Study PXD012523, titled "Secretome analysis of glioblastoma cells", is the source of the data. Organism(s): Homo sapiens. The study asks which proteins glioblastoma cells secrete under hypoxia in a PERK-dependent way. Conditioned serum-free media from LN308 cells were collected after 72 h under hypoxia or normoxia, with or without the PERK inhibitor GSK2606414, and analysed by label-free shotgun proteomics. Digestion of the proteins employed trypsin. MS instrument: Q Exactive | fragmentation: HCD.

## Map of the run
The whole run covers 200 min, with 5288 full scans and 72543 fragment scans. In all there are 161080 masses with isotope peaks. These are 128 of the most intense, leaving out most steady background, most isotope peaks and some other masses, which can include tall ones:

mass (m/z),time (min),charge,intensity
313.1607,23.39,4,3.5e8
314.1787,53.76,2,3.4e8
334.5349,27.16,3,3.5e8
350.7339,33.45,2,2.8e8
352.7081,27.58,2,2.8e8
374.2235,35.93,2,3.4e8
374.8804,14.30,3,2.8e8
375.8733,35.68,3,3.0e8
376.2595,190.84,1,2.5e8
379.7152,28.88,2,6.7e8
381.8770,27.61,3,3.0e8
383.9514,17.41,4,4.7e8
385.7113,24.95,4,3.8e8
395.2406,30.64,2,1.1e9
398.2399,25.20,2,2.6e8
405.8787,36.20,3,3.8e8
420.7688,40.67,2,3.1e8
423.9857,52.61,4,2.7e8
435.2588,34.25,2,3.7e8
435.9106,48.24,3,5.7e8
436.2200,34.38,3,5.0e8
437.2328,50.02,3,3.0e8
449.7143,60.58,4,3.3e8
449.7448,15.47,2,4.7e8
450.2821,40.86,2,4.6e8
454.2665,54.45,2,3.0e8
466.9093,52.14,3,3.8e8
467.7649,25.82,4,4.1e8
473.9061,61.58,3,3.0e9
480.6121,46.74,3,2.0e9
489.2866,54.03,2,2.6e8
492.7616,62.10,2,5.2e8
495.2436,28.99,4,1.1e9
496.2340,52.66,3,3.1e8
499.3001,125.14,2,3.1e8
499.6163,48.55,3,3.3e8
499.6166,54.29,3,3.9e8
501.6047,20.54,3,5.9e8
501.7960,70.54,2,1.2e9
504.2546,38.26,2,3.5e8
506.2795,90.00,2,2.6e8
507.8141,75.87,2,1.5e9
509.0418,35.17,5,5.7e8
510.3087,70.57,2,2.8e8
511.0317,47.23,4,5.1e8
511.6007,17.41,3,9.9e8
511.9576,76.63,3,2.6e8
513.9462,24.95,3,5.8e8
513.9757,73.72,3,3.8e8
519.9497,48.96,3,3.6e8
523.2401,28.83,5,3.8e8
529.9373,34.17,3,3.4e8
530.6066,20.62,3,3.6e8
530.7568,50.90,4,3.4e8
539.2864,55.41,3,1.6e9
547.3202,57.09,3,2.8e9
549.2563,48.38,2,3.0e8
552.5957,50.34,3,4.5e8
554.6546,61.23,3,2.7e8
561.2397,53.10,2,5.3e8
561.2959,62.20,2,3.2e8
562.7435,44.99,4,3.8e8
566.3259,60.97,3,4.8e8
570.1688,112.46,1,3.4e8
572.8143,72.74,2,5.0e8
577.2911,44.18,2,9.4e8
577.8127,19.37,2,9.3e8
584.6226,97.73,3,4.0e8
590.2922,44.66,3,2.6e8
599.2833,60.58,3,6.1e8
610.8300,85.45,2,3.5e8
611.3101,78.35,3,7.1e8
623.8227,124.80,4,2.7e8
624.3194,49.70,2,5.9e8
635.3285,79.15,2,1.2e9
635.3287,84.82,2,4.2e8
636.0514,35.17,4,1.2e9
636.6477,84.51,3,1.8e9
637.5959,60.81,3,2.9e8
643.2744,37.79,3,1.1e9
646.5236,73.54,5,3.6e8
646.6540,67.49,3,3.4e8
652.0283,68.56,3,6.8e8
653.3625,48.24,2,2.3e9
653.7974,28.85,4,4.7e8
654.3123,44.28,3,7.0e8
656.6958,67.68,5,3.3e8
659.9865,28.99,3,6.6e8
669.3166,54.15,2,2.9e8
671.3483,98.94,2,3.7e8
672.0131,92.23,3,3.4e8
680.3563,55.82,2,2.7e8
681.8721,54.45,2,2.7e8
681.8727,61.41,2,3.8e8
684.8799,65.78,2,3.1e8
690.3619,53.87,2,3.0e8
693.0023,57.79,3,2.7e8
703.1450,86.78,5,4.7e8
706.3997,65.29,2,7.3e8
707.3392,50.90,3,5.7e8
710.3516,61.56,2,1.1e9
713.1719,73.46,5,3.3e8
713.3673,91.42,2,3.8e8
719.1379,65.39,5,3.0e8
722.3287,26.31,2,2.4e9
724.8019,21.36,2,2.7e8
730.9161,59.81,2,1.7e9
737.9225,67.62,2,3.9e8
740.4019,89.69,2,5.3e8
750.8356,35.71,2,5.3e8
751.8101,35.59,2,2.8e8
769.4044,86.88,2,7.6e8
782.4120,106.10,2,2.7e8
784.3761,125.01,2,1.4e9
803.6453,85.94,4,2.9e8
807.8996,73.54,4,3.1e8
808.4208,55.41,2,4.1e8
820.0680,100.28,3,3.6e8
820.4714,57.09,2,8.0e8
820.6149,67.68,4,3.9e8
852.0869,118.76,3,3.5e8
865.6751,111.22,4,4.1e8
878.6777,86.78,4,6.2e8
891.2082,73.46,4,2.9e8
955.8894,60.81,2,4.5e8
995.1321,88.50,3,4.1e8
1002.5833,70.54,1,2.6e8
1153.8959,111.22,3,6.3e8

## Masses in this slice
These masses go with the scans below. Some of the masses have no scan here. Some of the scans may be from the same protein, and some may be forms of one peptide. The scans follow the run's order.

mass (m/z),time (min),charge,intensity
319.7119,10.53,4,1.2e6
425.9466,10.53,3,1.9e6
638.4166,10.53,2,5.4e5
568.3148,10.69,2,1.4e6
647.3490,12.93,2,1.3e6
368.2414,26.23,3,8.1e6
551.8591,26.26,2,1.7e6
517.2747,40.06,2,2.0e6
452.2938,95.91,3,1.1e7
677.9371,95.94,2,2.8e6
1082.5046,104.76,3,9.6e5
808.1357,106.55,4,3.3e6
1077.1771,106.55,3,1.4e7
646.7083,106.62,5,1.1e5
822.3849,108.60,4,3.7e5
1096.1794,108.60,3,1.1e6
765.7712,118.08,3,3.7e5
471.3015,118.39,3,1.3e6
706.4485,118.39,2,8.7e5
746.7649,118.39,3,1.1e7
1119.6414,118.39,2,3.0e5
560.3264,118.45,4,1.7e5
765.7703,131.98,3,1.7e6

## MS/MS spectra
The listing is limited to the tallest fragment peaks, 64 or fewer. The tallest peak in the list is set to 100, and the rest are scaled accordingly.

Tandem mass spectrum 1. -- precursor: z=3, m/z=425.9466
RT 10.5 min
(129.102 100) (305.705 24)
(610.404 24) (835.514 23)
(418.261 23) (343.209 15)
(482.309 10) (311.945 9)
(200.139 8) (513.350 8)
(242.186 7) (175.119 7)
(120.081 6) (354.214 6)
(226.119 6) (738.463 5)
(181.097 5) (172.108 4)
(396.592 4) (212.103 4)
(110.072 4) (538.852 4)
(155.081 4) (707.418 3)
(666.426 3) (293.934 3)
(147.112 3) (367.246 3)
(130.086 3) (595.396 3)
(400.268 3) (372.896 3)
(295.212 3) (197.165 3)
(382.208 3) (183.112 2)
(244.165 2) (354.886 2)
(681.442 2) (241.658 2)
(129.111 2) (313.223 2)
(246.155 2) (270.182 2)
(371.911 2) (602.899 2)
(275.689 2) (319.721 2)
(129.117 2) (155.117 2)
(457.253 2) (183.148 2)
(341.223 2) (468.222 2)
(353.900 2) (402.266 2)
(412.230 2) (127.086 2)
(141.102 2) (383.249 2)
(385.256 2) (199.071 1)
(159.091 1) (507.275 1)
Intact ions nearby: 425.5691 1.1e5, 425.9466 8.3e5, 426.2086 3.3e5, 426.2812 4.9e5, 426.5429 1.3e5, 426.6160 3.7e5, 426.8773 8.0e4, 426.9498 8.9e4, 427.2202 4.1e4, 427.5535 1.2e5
Interpretation: AKLKPGAPLRPK
ID confidence: high
Fragment assignments:
* 129.102 = y1-H2O
* 130.086 = y1-NH3
* 147.112 = y1
* 183.112 = b2-NH3
* 200.139 = b2
* 226.119 = int. PGA
* 244.165 = y2
* 295.212 = b3-H2O
* 305.705 = y5^2
* 313.223 = b3
* 341.223 = y6^2
* 354.214 = int. KPGA
* 367.246 = int. PLR
* 400.268 = y3
* 402.266 = y11^3
* 418.261 = y8^2
* 482.309 = y9^2
* 513.350 = y4
* 538.852 = y10^2
* 595.396 = b6
* 602.899 = y11^2
* 610.404 = y5
* 666.426 = b7
* 681.442 = y6
* 738.463 = y7
* 835.514 = y8

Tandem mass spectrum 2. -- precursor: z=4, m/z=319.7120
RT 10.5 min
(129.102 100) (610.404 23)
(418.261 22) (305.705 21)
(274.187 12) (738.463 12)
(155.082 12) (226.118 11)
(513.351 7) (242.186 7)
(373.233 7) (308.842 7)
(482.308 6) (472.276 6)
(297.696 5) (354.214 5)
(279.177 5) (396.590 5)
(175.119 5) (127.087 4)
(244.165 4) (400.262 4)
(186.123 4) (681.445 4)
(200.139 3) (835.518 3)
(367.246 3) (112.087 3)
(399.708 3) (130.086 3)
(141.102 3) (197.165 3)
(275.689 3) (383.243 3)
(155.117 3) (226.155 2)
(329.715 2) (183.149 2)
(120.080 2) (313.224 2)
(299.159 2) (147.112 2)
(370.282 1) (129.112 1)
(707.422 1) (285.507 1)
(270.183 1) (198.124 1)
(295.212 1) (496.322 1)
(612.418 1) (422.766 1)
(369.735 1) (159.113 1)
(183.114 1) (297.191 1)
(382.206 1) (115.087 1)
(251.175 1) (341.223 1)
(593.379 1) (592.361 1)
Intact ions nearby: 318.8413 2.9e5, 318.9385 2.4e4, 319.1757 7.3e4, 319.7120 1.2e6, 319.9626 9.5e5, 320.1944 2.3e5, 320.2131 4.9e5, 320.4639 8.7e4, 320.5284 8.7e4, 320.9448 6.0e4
Same neutral mass as scan 1, at another charge and at about the same time. The peaks in common include scan 1's y5, y5^2, y6, y6^2, y7, y8, y8^2 and y9^2.
Interpretation: AKLKPGAPLRPK
ID confidence: high
Fragment assignments:
* 112.087 = imm(R-NH3)
* 129.102 = y1-H2O
* 130.086 = y1-NH3
* 147.112 = y1
* 183.114 = b2-NH3
* 200.139 = b2
* 226.118 = int. PGA
* 226.155 = y2-H2O
* 244.165 = y2
* 279.177 = y8^3
* 295.212 = b3-H2O
* 297.191 = y5-NH3^2
* 305.705 = y5^2
* 313.224 = b3
* 341.223 = y6^2
* 354.214 = int. KPGA
* 367.246 = int. PLR
* 369.735 = y7^2
* 370.282 = int. KLK
* 383.243 = y3-NH3
* 400.262 = y3
* 418.261 = y8^2
* 482.308 = y9^2
* 496.322 = y4-NH3
* 513.351 = y4
* 593.379 = y5-NH3
* 610.404 = y5
* 681.445 = y6
* 738.463 = y7
* 835.518 = y8

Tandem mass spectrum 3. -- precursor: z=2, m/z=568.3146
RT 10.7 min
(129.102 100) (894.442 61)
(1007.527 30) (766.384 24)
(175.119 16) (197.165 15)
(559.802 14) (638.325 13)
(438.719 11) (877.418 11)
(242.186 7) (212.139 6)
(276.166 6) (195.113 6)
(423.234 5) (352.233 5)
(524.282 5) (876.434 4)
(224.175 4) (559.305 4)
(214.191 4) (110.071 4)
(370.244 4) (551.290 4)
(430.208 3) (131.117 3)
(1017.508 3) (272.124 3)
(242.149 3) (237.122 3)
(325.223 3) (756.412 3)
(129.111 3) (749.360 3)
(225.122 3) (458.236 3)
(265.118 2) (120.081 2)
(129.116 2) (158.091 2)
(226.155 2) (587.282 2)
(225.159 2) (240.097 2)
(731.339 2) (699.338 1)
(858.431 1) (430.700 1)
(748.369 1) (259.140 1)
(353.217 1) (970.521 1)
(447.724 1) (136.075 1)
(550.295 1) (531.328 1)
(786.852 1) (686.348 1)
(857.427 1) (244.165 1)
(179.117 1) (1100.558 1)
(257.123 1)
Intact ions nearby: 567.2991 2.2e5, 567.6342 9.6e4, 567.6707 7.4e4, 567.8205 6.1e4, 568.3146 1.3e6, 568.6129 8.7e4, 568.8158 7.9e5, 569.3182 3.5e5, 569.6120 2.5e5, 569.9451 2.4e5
Interpretation: KIQQNTFTR
ID confidence: high
Fragment assignments:
* 120.081 = imm(F)
* 158.091 = y1-NH3
* 175.119 = y1
* 214.191 = a2
* 224.175 = b2-H2O
* 225.159 = b2-NH3
* 242.149 = int. IQ
* 242.186 = b2
* 257.123 = int. QQ
* 259.140 = y2-NH3
* 276.166 = y2
* 352.233 = b3-H2O
* 353.217 = b3-NH3
* 370.244 = b3
* 423.234 = y3
* 438.719 = y7-H2O^2
* 447.724 = y7^2
* 524.282 = y4
* 559.305 = precursor-H2O^2
* 559.802 = precursor-NH3^2
* 638.325 = y5
* 748.369 = y6-H2O
* 749.360 = y6-NH3
* 766.384 = y6
* 876.434 = y7-H2O
* 877.418 = y7-NH3
* 894.442 = y7
* 1007.527 = y8

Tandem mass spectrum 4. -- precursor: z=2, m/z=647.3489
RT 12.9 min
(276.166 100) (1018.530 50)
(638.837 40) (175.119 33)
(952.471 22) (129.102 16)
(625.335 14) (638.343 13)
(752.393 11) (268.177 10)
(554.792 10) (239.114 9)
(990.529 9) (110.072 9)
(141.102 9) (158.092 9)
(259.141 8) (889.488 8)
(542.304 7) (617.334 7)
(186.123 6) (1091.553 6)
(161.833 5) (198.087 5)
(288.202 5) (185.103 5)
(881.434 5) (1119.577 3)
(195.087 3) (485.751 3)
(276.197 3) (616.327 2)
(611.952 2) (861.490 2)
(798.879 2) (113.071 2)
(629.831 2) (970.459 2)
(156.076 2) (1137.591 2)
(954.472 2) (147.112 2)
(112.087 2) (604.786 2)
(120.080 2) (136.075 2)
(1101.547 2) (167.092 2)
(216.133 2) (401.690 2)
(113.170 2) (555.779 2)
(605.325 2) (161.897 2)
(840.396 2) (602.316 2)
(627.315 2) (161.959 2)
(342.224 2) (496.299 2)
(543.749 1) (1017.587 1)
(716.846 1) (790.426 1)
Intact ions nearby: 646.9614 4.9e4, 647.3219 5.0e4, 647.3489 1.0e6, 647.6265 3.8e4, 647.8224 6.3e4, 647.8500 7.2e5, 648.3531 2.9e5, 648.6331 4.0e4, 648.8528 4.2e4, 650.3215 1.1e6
Interpretation: (cam)-KRAEFTVETR
ID confidence: low
Alternative assignments: K(cam)RAEFTVETR [very low]
The fragments leave the site open.
Fragment assignments for the leading candidate:
* 112.087 = imm(R-NH3)
* 120.080 = imm(F)
* 158.092 = y1-NH3
* 175.119 = y1
* 186.123 = b1
* 259.141 = y2-NH3
* 276.166 = y2
* 342.224 = b2
* 542.304 = b4
* 554.792 = y9^2
* 605.325 = y5
* 638.343 = precursor-H2O^2
* 638.837 = precursor-NH3^2
* 752.393 = y6
* 790.426 = b6
* 861.490 = a7
* 881.434 = y7
* 889.488 = b7
* 952.471 = y8
* 990.529 = a8
* 1018.530 = b8
* 1091.553 = y9-NH3
* 1119.577 = b9

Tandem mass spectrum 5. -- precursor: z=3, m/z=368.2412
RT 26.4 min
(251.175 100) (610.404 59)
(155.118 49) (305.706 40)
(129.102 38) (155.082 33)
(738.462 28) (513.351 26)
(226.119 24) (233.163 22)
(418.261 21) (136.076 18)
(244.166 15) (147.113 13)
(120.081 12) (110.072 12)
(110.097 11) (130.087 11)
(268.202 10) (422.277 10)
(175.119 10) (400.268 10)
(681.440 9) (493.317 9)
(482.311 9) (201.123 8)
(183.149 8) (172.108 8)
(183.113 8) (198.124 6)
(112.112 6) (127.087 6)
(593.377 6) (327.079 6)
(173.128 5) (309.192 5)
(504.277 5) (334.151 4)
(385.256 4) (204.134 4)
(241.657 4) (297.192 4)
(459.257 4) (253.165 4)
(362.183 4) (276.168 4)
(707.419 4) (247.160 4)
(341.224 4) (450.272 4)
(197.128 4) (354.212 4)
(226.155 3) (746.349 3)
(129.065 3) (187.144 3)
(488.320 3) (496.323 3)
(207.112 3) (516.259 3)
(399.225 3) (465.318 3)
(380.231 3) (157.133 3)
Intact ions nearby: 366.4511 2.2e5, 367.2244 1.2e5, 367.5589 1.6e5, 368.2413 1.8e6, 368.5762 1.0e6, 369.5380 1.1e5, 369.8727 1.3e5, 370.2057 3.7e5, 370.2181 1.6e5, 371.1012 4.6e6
Against scan 1, the neutral mass is about 173.12 Da lighter. Shared peaks include scan 1's y4, y5, y5^2, y6, y6^2, y7, y8^2 and y9^2. Moved by the same mass: that scan's b6 to 422.277 (b4 here), b7 to 493.317 (b5 here).
Interpretation: (+26)-LKPGAPLRPK
ID confidence: fairly high
Fragment assignments:
* 112.112 = a1
* 127.087 = int. PG-CO
* 129.065 = int. GA
* 129.102 = y1-H2O
* 130.087 = y1-NH3
* 147.113 = y1
* 155.082 = int. PG
* 226.119 = int. PGA
* 226.155 = y2-H2O
* 244.166 = y2
* 247.160 = b5^2
* 251.175 = b2-NH3
* 268.202 = b2
* 297.192 = y5-NH3^2
* 305.706 = y5^2
* 341.224 = y6^2
* 354.212 = int. KPGA
* 400.268 = y3
* 418.261 = y8^2
* 422.277 = b4
* 465.318 = a5
* 482.311 = y9^2
* 493.317 = b5
* 496.323 = y4-NH3
* 513.351 = y4
* 593.377 = y5-NH3
* 610.404 = y5
* 681.440 = y6
* 738.462 = y7

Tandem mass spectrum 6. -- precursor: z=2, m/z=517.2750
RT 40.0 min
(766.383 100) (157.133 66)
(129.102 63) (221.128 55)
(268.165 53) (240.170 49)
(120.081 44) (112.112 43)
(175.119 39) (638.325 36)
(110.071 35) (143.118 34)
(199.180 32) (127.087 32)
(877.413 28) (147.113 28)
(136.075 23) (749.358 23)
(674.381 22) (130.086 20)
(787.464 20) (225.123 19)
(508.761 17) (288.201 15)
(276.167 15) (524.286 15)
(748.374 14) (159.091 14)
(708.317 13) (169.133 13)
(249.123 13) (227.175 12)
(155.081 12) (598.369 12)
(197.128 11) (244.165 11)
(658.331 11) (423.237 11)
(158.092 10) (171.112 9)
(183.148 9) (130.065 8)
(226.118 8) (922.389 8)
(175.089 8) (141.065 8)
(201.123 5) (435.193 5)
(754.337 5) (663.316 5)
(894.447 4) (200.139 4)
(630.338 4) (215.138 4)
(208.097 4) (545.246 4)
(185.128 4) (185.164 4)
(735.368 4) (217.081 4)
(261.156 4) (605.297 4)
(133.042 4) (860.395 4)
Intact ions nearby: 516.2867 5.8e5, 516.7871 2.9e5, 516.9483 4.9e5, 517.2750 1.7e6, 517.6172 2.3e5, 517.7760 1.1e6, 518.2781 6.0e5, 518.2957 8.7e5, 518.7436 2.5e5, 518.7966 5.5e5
Compared with scan 3, this peptide measures about 102.08 Da lighter. Recurring here: that scan's y1, y2, y3, y4, y5, y6 and y7. Shifted by that mass: that scan's b3 to 268.165 (b2 here).
Interpretation: (+26)-IQQNTFTR
ID confidence: fairly high
Fragment assignments:
* 112.112 = a1
* 120.081 = imm(F)
* 158.092 = y1-NH3
* 175.119 = y1
* 221.128 = int. TF-CO
* 240.170 = a2
* 249.123 = int. TF
* 268.165 = b2
* 276.167 = y2
* 423.237 = y3
* 508.761 = precursor-NH3^2
* 524.286 = y4
* 638.325 = y5
* 748.374 = y6-H2O
* 749.358 = y6-NH3
* 766.383 = y6
* 877.413 = y7-NH3
* 894.447 = y7

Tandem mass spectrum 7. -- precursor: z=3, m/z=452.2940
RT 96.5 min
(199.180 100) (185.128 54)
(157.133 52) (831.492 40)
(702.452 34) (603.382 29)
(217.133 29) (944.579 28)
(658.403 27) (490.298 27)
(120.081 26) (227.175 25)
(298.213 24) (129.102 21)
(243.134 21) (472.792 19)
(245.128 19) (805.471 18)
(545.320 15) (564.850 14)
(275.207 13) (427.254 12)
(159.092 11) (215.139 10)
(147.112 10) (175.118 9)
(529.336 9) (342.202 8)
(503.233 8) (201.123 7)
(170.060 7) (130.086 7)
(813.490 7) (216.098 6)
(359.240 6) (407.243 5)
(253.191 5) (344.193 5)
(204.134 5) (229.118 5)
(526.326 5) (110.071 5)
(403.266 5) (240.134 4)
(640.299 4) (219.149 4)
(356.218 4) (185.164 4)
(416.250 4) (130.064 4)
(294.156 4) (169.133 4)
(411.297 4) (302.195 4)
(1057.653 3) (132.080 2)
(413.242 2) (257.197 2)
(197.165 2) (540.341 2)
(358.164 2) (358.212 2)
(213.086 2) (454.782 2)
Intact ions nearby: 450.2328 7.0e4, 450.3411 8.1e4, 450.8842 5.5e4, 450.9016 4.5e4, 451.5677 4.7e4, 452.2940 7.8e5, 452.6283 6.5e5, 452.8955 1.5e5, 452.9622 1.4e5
Interpretation: LIALLEVLSQKK
ID confidence: high
Fragment assignments:
* 129.102 = y1-H2O
* 130.086 = y1-NH3
* 147.112 = y1
* 157.133 = int. IA-CO
* 185.128 = int. IA
* 199.180 = a2
* 201.123 = int. LS
* 215.139 = int. LE-CO
* 216.098 = int. SQ
* 227.175 = b2
* 229.118 = int. EV
* 243.134 = int. LE
* 257.197 = y2-H2O
* 275.207 = y2
* 298.213 = b3
* 302.195 = y5^2
* 342.202 = int. LEV
* 344.193 = int. SQK
* 356.218 = int. LLE
* 403.266 = y3
* 407.243 = y7-H2O^2
* 411.297 = b4
* 416.250 = y7^2
* 427.254 = int. ALLE
* 472.792 = y8^2
* 490.298 = y4
* 529.336 = y9^2
* 564.850 = y10^2
* 603.382 = y5
* 702.452 = y6
* 831.492 = y7
* 944.579 = y8
* 1057.653 = y9

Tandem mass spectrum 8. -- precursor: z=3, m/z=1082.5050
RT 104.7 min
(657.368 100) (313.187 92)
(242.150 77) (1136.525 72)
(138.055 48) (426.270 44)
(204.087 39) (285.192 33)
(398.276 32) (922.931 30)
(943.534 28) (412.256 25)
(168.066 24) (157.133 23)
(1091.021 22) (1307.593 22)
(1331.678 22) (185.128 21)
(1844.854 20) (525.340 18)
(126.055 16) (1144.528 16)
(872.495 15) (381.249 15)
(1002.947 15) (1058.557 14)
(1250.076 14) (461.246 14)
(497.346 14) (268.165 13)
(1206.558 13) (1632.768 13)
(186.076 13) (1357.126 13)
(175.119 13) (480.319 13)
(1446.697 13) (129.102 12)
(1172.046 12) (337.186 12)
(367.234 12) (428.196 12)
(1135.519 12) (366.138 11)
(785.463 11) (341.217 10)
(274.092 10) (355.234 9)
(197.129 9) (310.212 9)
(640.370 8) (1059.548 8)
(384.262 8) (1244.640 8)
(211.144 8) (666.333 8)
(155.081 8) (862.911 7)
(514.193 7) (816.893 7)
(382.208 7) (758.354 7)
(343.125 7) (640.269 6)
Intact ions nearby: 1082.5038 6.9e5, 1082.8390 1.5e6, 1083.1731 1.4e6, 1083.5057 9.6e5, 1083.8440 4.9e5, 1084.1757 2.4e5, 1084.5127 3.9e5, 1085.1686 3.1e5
Interpretation: ALGALVDSC(cam)AP(ox)GLC(cam)PDWDSWDASKPVTNAR
ID confidence: very low
Fragment assignments:
* 157.133 = a2
* 175.119 = y1
* 185.128 = b2
* 197.129 = int. PV
* 242.150 = b3
* 285.192 = a4
* 313.187 = b4
* 341.217 = int. GALV
* 355.234 = int. LGAL
* 398.276 = a5
* 412.256 = int. SKPV
* 426.270 = b5
* 428.196 = int. GLC(cam)P
* 461.246 = y4
* 497.346 = a6
* 514.193 = int. PDWD
* 525.340 = b6
* 640.370 = b7
* 657.368 = y6
* 666.333 = y12^2
* 785.463 = y7
* 816.893 = y14^2
* 872.495 = y8
* 922.931 = y16^2
* 943.534 = y9
* 1002.947 = y17^2
* 1058.557 = y10
* 1135.519 = y20-H2O^2
* 1144.528 = y20^2
* 1244.640 = y11
* 1331.678 = y12
* 1446.697 = y13
* 1632.768 = y14
* 1844.854 = y16

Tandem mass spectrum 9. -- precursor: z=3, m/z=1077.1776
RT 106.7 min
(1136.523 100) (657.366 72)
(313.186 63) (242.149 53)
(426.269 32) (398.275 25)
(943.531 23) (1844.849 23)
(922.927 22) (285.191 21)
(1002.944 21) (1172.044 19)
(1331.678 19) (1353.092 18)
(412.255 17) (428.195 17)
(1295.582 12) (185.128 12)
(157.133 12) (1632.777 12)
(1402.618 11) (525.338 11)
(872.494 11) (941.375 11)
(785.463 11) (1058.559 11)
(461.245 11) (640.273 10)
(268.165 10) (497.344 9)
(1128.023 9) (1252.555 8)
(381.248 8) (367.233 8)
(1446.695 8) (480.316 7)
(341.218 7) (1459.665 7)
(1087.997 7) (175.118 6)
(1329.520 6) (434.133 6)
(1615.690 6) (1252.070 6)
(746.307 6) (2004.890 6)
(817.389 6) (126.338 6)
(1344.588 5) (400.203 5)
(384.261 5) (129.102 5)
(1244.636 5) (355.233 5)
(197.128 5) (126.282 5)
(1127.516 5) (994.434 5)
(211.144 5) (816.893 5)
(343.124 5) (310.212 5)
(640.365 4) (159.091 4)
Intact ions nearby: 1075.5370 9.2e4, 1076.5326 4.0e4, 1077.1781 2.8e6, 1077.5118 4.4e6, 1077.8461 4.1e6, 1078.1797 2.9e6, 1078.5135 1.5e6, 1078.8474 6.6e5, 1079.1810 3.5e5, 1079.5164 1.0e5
Interpretation: ALGALVDSC(cam)APGLC(cam)PDWDSWDASKPVTNAR
ID confidence: high
Fragment assignments:
* 157.133 = a2
* 159.091 = imm(W)
* 175.118 = y1
* 185.128 = b2
* 197.128 = int. PV
* 242.149 = b3
* 268.165 = int. PGL
* 285.191 = a4
* 313.186 = b4
* 341.218 = int. GALV
* 355.233 = int. LGAL
* 398.275 = a5
* 412.255 = int. SKPV
* 426.269 = b5
* 428.195 = int. PGLC(cam)
* 434.133 = int. DSC(cam)A
* 461.245 = y4
* 497.344 = a6
* 525.338 = b6
* 640.273 = int. PGLC(cam)PD
* 640.365 = b7
* 657.366 = y6
* 785.463 = y7
* 816.893 = y14^2
* 817.389 = y14^2+i
* 872.494 = y8
* 922.927 = y16^2
* 943.531 = y9
* 994.434 = y17-NH3^2
* 1002.944 = y17^2
* 1058.559 = y10
* 1087.997 = y19^2
* 1127.516 = y20-H2O^2
* 1128.023 = y20-H2O^2+i
* 1136.523 = y20^2
* 1172.044 = y21^2
* 1244.636 = y11
* 1295.582 = y23^2
* 1331.678 = y12
* 1353.092 = y24^2
* 1402.618 = y25^2
* 1446.695 = y13
* 1632.777 = y14
* 1844.849 = y16
* 2004.890 = y17

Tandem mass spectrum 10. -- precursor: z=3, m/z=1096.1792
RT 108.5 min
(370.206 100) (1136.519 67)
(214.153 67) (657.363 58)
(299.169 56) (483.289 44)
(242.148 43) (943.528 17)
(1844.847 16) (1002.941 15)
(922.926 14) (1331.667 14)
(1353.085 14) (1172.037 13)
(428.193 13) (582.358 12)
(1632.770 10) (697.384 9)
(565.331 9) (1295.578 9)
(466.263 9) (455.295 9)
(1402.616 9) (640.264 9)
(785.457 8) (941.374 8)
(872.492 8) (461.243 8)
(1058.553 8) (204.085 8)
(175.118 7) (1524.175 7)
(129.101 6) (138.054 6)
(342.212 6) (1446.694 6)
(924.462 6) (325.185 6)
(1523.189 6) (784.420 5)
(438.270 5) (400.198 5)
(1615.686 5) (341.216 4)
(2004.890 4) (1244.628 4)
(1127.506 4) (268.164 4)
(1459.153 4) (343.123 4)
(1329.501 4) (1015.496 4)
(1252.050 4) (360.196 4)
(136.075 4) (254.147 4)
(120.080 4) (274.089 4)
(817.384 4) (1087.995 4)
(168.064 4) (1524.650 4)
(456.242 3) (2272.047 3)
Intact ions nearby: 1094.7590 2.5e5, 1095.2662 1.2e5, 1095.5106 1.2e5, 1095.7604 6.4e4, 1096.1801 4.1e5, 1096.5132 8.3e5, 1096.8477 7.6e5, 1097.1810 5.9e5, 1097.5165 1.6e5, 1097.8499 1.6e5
Relative to scan 9, the neutral mass is about 57.00 Da heavier. Recurring here: that scan's y17, y17^2, y19^2, y20^2, y21^2, y23^2, y24^2 and y25^2. Moved by the same mass: scan 9's b6 to 582.358, b7 to 697.384.
Interpretation: (cam)-ALGALVDSC(cam)APGLC(cam)PDWDSWDASKPVTNAR
ID confidence: medium
Fragment assignments:
* 175.118 = y1
* 214.153 = a2
* 242.148 = b2
* 268.164 = int. PGL
* 299.169 = b3
* 341.216 = int. GALV
* 342.212 = a4
* 360.196 = y3
* 370.206 = b4
* 428.193 = int. PGLC(cam)
* 455.295 = a5
* 461.243 = y4
* 483.289 = b5
* 582.358 = b6
* 657.363 = y6
* 697.384 = b7
* 784.420 = b8
* 785.457 = y7
* 872.492 = y8
* 922.926 = y16^2
* 943.528 = y9
* 1002.941 = y17^2
* 1058.553 = y10
* 1087.995 = y19^2
* 1127.506 = y20-H2O^2
* 1136.519 = y20^2
* 1172.037 = y21^2
* 1244.628 = y11
* 1252.050 = y22^2
* 1295.578 = y23^2
* 1331.667 = y12
* 1353.085 = y24^2
* 1402.616 = y25^2
* 1446.694 = y13
* 1459.153 = y26^2
* 1523.189 = y28^2
* 1632.770 = y14
* 1844.847 = y16
* 2004.890 = y17
* 2272.047 = y20

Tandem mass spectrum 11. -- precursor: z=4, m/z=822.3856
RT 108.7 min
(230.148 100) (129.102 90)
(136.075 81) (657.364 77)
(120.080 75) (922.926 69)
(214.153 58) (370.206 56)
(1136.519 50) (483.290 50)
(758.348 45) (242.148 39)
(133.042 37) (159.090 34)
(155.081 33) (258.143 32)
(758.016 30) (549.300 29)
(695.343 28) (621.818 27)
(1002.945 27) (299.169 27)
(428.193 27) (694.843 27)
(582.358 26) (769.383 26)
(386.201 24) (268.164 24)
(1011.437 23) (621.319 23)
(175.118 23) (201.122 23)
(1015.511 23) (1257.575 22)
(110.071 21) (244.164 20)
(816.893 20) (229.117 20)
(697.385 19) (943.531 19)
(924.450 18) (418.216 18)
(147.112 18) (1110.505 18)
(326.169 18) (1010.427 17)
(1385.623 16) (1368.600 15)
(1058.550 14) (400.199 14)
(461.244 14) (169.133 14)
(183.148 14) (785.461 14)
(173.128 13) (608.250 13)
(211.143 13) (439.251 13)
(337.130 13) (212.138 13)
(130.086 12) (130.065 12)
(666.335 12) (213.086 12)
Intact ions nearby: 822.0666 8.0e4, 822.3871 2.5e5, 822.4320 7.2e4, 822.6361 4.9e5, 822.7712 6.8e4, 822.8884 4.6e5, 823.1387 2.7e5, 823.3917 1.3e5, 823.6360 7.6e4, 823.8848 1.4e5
Against scan 9, this peptide measures about 57.00 Da heavier. Recurring here: that scan's y6, y7, y9, y10, y14^2, y16^2, y17^2 and y20^2. Shifted by that mass: that scan's b7 to 697.385.
Interpretation: (cam)-ALGALVDSC(cam)APGLC(cam)PDWDSWDASKPVTNAR
ID confidence: medium
Fragment assignments:
* 133.042 = imm(C(cam))
* 159.090 = imm(W)
* 175.118 = y1
* 214.153 = a2
* 242.148 = b2
* 268.164 = int. PGL
* 299.169 = b3
* 370.206 = b4
* 386.201 = int. VTNA
* 428.193 = int. PGLC(cam)
* 461.244 = y4
* 483.290 = b5
* 582.358 = b6
* 657.364 = y6
* 666.335 = y12^2
* 697.385 = b7
* 758.016 = y20^3
* 758.348 = y20^3+i
* 785.461 = y7
* 816.893 = y14^2
* 922.926 = y16^2
* 943.531 = y9
* 1002.945 = y17^2
* 1058.550 = y10
* 1136.519 = y20^2

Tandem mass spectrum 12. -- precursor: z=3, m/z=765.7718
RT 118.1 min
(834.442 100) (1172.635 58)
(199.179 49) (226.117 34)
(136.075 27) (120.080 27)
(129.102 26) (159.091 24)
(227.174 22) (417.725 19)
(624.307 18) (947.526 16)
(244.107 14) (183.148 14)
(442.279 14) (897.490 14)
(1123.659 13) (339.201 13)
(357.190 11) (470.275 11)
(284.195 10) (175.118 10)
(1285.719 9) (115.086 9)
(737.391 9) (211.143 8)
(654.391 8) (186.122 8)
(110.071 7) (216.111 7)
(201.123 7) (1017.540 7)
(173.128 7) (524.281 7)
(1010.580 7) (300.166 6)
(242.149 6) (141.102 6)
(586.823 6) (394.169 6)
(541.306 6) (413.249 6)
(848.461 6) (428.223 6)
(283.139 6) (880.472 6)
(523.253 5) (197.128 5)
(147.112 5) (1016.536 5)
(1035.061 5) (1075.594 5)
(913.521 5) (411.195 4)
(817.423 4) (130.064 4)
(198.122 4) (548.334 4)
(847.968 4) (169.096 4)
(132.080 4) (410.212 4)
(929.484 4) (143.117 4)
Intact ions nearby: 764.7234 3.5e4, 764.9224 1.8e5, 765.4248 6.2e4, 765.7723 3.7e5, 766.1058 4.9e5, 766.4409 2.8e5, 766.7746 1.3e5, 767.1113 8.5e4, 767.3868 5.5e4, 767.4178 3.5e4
Interpretation: LLGWIQNK(cam)LPQLPITNFSR
ID confidence: medium
Fragment assignments:
* 120.080 = imm(F)
* 159.091 = imm(W)
* 175.118 = y1
* 183.148 = int. LP-CO
* 198.122 = int. PQ-CO
* 199.179 = a2
* 211.143 = int. LP
* 216.111 = int. GW-CO
* 226.117 = int. PQ
* 227.174 = b2
* 242.149 = int. IQ
* 244.107 = int. GW
* 284.195 = b3
* 300.166 = int. NK(cam)
* 339.201 = int. LPQ
* 357.190 = int. LGW
* 413.249 = int. NK(cam)L
* 417.725 = y7^2
* 428.223 = int. QNK(cam)
* 442.279 = a4
* 470.275 = b4
* 541.306 = int. IQNK(cam)
* 586.823 = y10^2
* 624.307 = y5
* 737.391 = y6
* 817.423 = y7-NH3
* 834.442 = y7
* 847.968 = y14-H2O^2
* 848.461 = y14-NH3^2
* 913.521 = y15^2
* 947.526 = y8
* 1010.580 = b8
* 1035.061 = y17^2
* 1075.594 = y9
* 1123.659 = b9
* 1172.635 = y10
* 1285.719 = y11

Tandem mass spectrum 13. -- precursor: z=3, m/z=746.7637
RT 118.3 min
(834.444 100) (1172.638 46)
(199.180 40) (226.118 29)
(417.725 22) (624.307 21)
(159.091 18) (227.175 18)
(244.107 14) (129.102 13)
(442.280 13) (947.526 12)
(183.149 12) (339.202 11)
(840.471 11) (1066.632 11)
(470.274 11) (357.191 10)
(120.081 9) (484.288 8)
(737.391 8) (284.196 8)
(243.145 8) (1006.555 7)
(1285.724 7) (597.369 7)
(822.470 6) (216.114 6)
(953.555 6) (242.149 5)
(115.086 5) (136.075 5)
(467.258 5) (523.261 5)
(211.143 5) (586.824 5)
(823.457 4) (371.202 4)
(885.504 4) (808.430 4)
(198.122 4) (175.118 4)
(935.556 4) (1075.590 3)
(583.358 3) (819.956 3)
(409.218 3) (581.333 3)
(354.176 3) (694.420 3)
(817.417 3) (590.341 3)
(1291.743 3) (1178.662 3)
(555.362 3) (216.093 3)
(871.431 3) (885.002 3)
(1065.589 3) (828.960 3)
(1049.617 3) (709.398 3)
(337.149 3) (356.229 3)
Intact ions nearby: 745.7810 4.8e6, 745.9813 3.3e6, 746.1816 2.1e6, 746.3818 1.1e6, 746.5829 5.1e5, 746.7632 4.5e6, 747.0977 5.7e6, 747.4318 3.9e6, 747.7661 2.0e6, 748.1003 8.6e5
Interpretation: LLGWIQNKLPQLPITNFSR
ID confidence: high
Fragment assignments:
* 120.081 = imm(F)
* 159.091 = imm(W)
* 175.118 = y1
* 183.149 = int. LP-CO
* 198.122 = int. PQ-CO
* 199.180 = a2
* 211.143 = int. LP
* 216.114 = int. GW-CO
* 226.118 = int. PQ
* 227.175 = b2
* 242.149 = int. IQ
* 243.145 = int. NK
* 244.107 = int. GW
* 284.196 = b3
* 339.202 = int. LPQ
* 356.229 = int. NKL
* 357.191 = int. LGW
* 371.202 = int. QNK
* 409.218 = y3
* 417.725 = y7^2
* 442.280 = a4
* 470.274 = b4
* 484.288 = int. IQNK
* 523.261 = y4
* 555.362 = a5
* 583.358 = b5
* 586.824 = y10^2
* 624.307 = y5
* 737.391 = y6
* 808.430 = b7-NH3
* 817.417 = y7-NH3
* 819.956 = y14-NH3^2
* 834.444 = y7
* 885.002 = y15^2
* 885.504 = y15^2+i
* 947.526 = y8
* 953.555 = b8
* 1006.555 = y17^2
* 1049.617 = b9-NH3
* 1066.632 = b9
* 1075.590 = y9
* 1172.638 = y10
* 1285.724 = y11
* 1291.743 = b11

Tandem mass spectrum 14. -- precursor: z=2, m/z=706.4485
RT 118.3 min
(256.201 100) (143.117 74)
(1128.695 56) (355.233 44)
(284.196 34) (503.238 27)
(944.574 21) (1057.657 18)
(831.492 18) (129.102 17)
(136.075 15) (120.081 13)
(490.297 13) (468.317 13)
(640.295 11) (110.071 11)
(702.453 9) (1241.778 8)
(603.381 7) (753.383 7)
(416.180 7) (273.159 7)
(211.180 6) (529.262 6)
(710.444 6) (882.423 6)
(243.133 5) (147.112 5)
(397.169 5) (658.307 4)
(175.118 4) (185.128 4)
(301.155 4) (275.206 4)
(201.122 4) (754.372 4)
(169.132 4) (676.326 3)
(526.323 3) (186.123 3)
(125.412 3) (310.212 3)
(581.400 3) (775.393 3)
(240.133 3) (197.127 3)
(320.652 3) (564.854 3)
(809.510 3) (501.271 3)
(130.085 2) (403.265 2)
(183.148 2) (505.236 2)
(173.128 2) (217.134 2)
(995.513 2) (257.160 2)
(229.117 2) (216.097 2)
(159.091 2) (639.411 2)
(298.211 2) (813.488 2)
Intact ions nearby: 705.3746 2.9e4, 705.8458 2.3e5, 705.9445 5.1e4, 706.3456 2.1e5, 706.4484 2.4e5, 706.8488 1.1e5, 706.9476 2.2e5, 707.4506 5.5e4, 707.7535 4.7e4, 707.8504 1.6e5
Compared with scan 7, this peptide measures about 57.02 Da heavier. Shared peaks include that scan's y3, y4, y5, y6, y7, y8, y9 and y10^2. Shifted by that mass: scan 7's b2 to 284.196, b3 to 355.233, b4 to 468.317.
Interpretation: (cam)-LIALLEVLSQKK
ID confidence: fairly high
Fragment assignments:
* 129.102 = y1-H2O
* 130.085 = y1-NH3
* 143.117 = a1
* 147.112 = y1
* 173.128 = int. LS-CO
* 185.128 = int. IA
* 201.122 = int. LS
* 216.097 = int. SQ
* 229.117 = int. EV
* 243.133 = int. LE
* 256.201 = a2
* 257.160 = int. QK
* 275.206 = y2
* 284.196 = b2
* 298.211 = int. IAL
* 355.233 = b3
* 403.265 = y3
* 468.317 = b4
* 490.297 = y4
* 564.854 = y10^2
* 581.400 = b5
* 603.381 = y5
* 702.453 = y6
* 710.444 = b6
* 809.510 = b7
* 813.488 = y7-H2O
* 831.492 = y7
* 944.574 = y8
* 1057.657 = y9
* 1128.695 = y10
* 1241.778 = y11

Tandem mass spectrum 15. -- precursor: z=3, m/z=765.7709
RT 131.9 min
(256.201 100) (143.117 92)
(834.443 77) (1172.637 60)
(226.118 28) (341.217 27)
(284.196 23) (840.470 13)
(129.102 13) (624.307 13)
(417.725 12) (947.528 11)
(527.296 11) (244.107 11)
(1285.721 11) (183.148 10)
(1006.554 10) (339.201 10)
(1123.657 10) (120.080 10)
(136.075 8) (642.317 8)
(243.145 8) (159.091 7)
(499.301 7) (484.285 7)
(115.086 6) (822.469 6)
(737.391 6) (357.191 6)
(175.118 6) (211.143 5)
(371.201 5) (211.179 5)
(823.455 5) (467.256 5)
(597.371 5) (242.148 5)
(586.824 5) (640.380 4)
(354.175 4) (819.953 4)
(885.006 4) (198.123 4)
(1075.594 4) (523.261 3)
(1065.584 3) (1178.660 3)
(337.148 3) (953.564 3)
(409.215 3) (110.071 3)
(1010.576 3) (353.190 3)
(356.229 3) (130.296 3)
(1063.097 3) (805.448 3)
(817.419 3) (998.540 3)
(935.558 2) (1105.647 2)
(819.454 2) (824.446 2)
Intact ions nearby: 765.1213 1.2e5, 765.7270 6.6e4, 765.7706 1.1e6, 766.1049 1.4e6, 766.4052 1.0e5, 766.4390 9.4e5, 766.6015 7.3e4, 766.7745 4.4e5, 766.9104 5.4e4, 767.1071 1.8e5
Against scan 13, the neutral mass is about 57.02 Da heavier. The peaks in common include scan 13's y7^2, y8, y9, y10, y10^2, y11, y15^2 and y17^2. Shifted by that mass: scan 13's b2 to 284.196, b3 to 341.217, b4 to 527.296, b5 to 640.380, b8 to 1010.576.
Interpretation: (cam)-LLGWIQNKLPQLPITNFSR
ID confidence: fairly high
Fragment assignments:
* 120.080 = imm(F)
* 143.117 = a1
* 159.091 = imm(W)
* 175.118 = y1
* 183.148 = int. LP-CO
* 198.123 = int. PQ-CO
* 211.143 = int. LP
* 226.118 = int. PQ
* 242.148 = int. IQ
* 243.145 = int. NK
* 244.107 = int. GW
* 256.201 = a2
* 284.196 = b2
* 339.201 = int. LPQ
* 341.217 = b3
* 356.229 = int. NKL
* 357.191 = int. LGW
* 371.201 = int. QNK
* 409.215 = y3
* 417.725 = y7^2
* 484.285 = int. IQNK
* 499.301 = a4
* 523.261 = y4
* 527.296 = b4
* 586.824 = y10^2
* 624.307 = y5
* 640.380 = b5
* 737.391 = y6
* 817.419 = y7-NH3
* 819.454 = y14-H2O^2
* 819.953 = y14-NH3^2
* 834.443 = y7
* 885.006 = y15^2
* 947.528 = y8
* 1006.554 = y17^2
* 1010.576 = b8
* 1063.097 = y18^2
* 1075.594 = y9
* 1105.647 = b9-H2O
* 1123.657 = b9
* 1172.637 = y10
* 1285.721 = y11

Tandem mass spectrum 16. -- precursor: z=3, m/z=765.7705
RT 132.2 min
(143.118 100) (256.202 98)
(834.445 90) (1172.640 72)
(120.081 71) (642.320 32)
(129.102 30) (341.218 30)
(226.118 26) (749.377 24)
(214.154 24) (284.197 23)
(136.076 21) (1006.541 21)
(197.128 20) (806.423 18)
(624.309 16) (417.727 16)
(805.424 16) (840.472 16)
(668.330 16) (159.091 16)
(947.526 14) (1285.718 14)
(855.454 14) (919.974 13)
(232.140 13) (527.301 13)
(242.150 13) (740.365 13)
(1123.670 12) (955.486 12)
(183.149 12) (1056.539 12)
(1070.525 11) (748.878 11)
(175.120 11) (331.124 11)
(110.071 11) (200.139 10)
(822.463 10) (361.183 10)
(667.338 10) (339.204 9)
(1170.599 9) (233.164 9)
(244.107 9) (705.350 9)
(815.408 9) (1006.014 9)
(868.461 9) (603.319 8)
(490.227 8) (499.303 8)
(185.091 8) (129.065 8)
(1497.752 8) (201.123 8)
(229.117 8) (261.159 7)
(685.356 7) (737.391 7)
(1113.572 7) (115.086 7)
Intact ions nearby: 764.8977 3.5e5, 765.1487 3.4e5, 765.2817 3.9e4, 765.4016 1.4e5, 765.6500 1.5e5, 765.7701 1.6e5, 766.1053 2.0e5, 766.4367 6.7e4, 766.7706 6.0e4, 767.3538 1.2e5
Same precursor as scan 15 and at about the same time. Recurring here: that scan's y5, y6, y7, y7^2, y8, y10, y11 and y17^2.
Interpretation: (cam)-LLGWIQNKLPQLPITNFSR
ID confidence: medium
Fragment assignments:
* 120.081 = imm(F)
* 143.118 = a1
* 159.091 = imm(W)
* 175.120 = y1
* 214.154 = int. IQ-CO
* 226.118 = int. PQ
* 242.150 = int. IQ
* 244.107 = int. GW
* 256.202 = a2
* 284.197 = b2
* 339.204 = int. LPQ
* 341.218 = b3
* 417.727 = y7^2
* 499.303 = a4
* 527.301 = b4
* 624.309 = y5
* 737.391 = y6
* 834.445 = y7
* 947.526 = y8
* 1006.541 = y17^2
* 1123.670 = b9
* 1172.640 = y10
* 1285.718 = y11

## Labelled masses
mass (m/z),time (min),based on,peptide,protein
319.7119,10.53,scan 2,AKLKPGAPLRPK,FLNA
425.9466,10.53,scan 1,AKLKPGAPLRPK,FLNA
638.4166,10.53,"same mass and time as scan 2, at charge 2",AKLKPGAPLRPK,FLNA
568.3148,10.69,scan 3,KIQQNTFTR,FLNA (or a close relative)
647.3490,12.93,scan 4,(cam)-KRAEFTVETR (site uncertain),FLNA
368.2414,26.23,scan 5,(+26)-LKPGAPLRPK,FLNA
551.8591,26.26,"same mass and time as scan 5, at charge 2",(+26)-LKPGAPLRPK,FLNA
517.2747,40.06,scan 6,(+26)-IQQNTFTR,FLNA (or a close relative)
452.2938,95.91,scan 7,LIALLEVLSQKK,FLNA
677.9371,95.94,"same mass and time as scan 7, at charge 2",LIALLEVLSQKK,FLNA
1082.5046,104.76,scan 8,ALGALVDSC(cam)AP(ox)GLC(cam)PDWDSWDASKPVTNAR (only a guess),"FLNA, if the peptide is right"
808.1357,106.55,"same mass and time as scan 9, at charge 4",ALGALVDSC(cam)APGLC(cam)PDWDSWDASKPVTNAR,FLNA
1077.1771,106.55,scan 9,ALGALVDSC(cam)APGLC(cam)PDWDSWDASKPVTNAR,FLNA
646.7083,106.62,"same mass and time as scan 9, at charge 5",ALGALVDSC(cam)APGLC(cam)PDWDSWDASKPVTNAR,FLNA
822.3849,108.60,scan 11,(cam)-ALGALVDSC(cam)APGLC(cam)PDWDSWDASKPVTNAR (uncertain),"FLNA, if the peptide is right"
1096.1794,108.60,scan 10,(cam)-ALGALVDSC(cam)APGLC(cam)PDWDSWDASKPVTNAR (uncertain),"FLNA, if the peptide is right"
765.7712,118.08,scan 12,LLGWIQNK(cam)LPQLPITNFSR (uncertain),"FLNA, if the peptide is right"
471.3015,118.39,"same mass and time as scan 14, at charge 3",(cam)-LIALLEVLSQKK,FLNA
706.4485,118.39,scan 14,(cam)-LIALLEVLSQKK,FLNA
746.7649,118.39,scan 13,LLGWIQNKLPQLPITNFSR,FLNA
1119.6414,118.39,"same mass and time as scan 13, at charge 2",LLGWIQNKLPQLPITNFSR,FLNA
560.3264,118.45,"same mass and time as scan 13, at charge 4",LLGWIQNKLPQLPITNFSR,FLNA
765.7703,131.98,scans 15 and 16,(cam)-LLGWIQNKLPQLPITNFSR,FLNA

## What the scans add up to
- Scans 1, 2, 3, 4, 5, 6, 7, 9, 13, 14 and 15: 8 peptides of Filamin-A (FLNA, P21333). These scans cover residues 43-51, 77-88, 172-190, 197-226, 267-278 and 300-309 of its 2647 residues. 2 of the peptides could also come from a close relative. Scans 8, 10, 11, 12 and 16 may belong here too.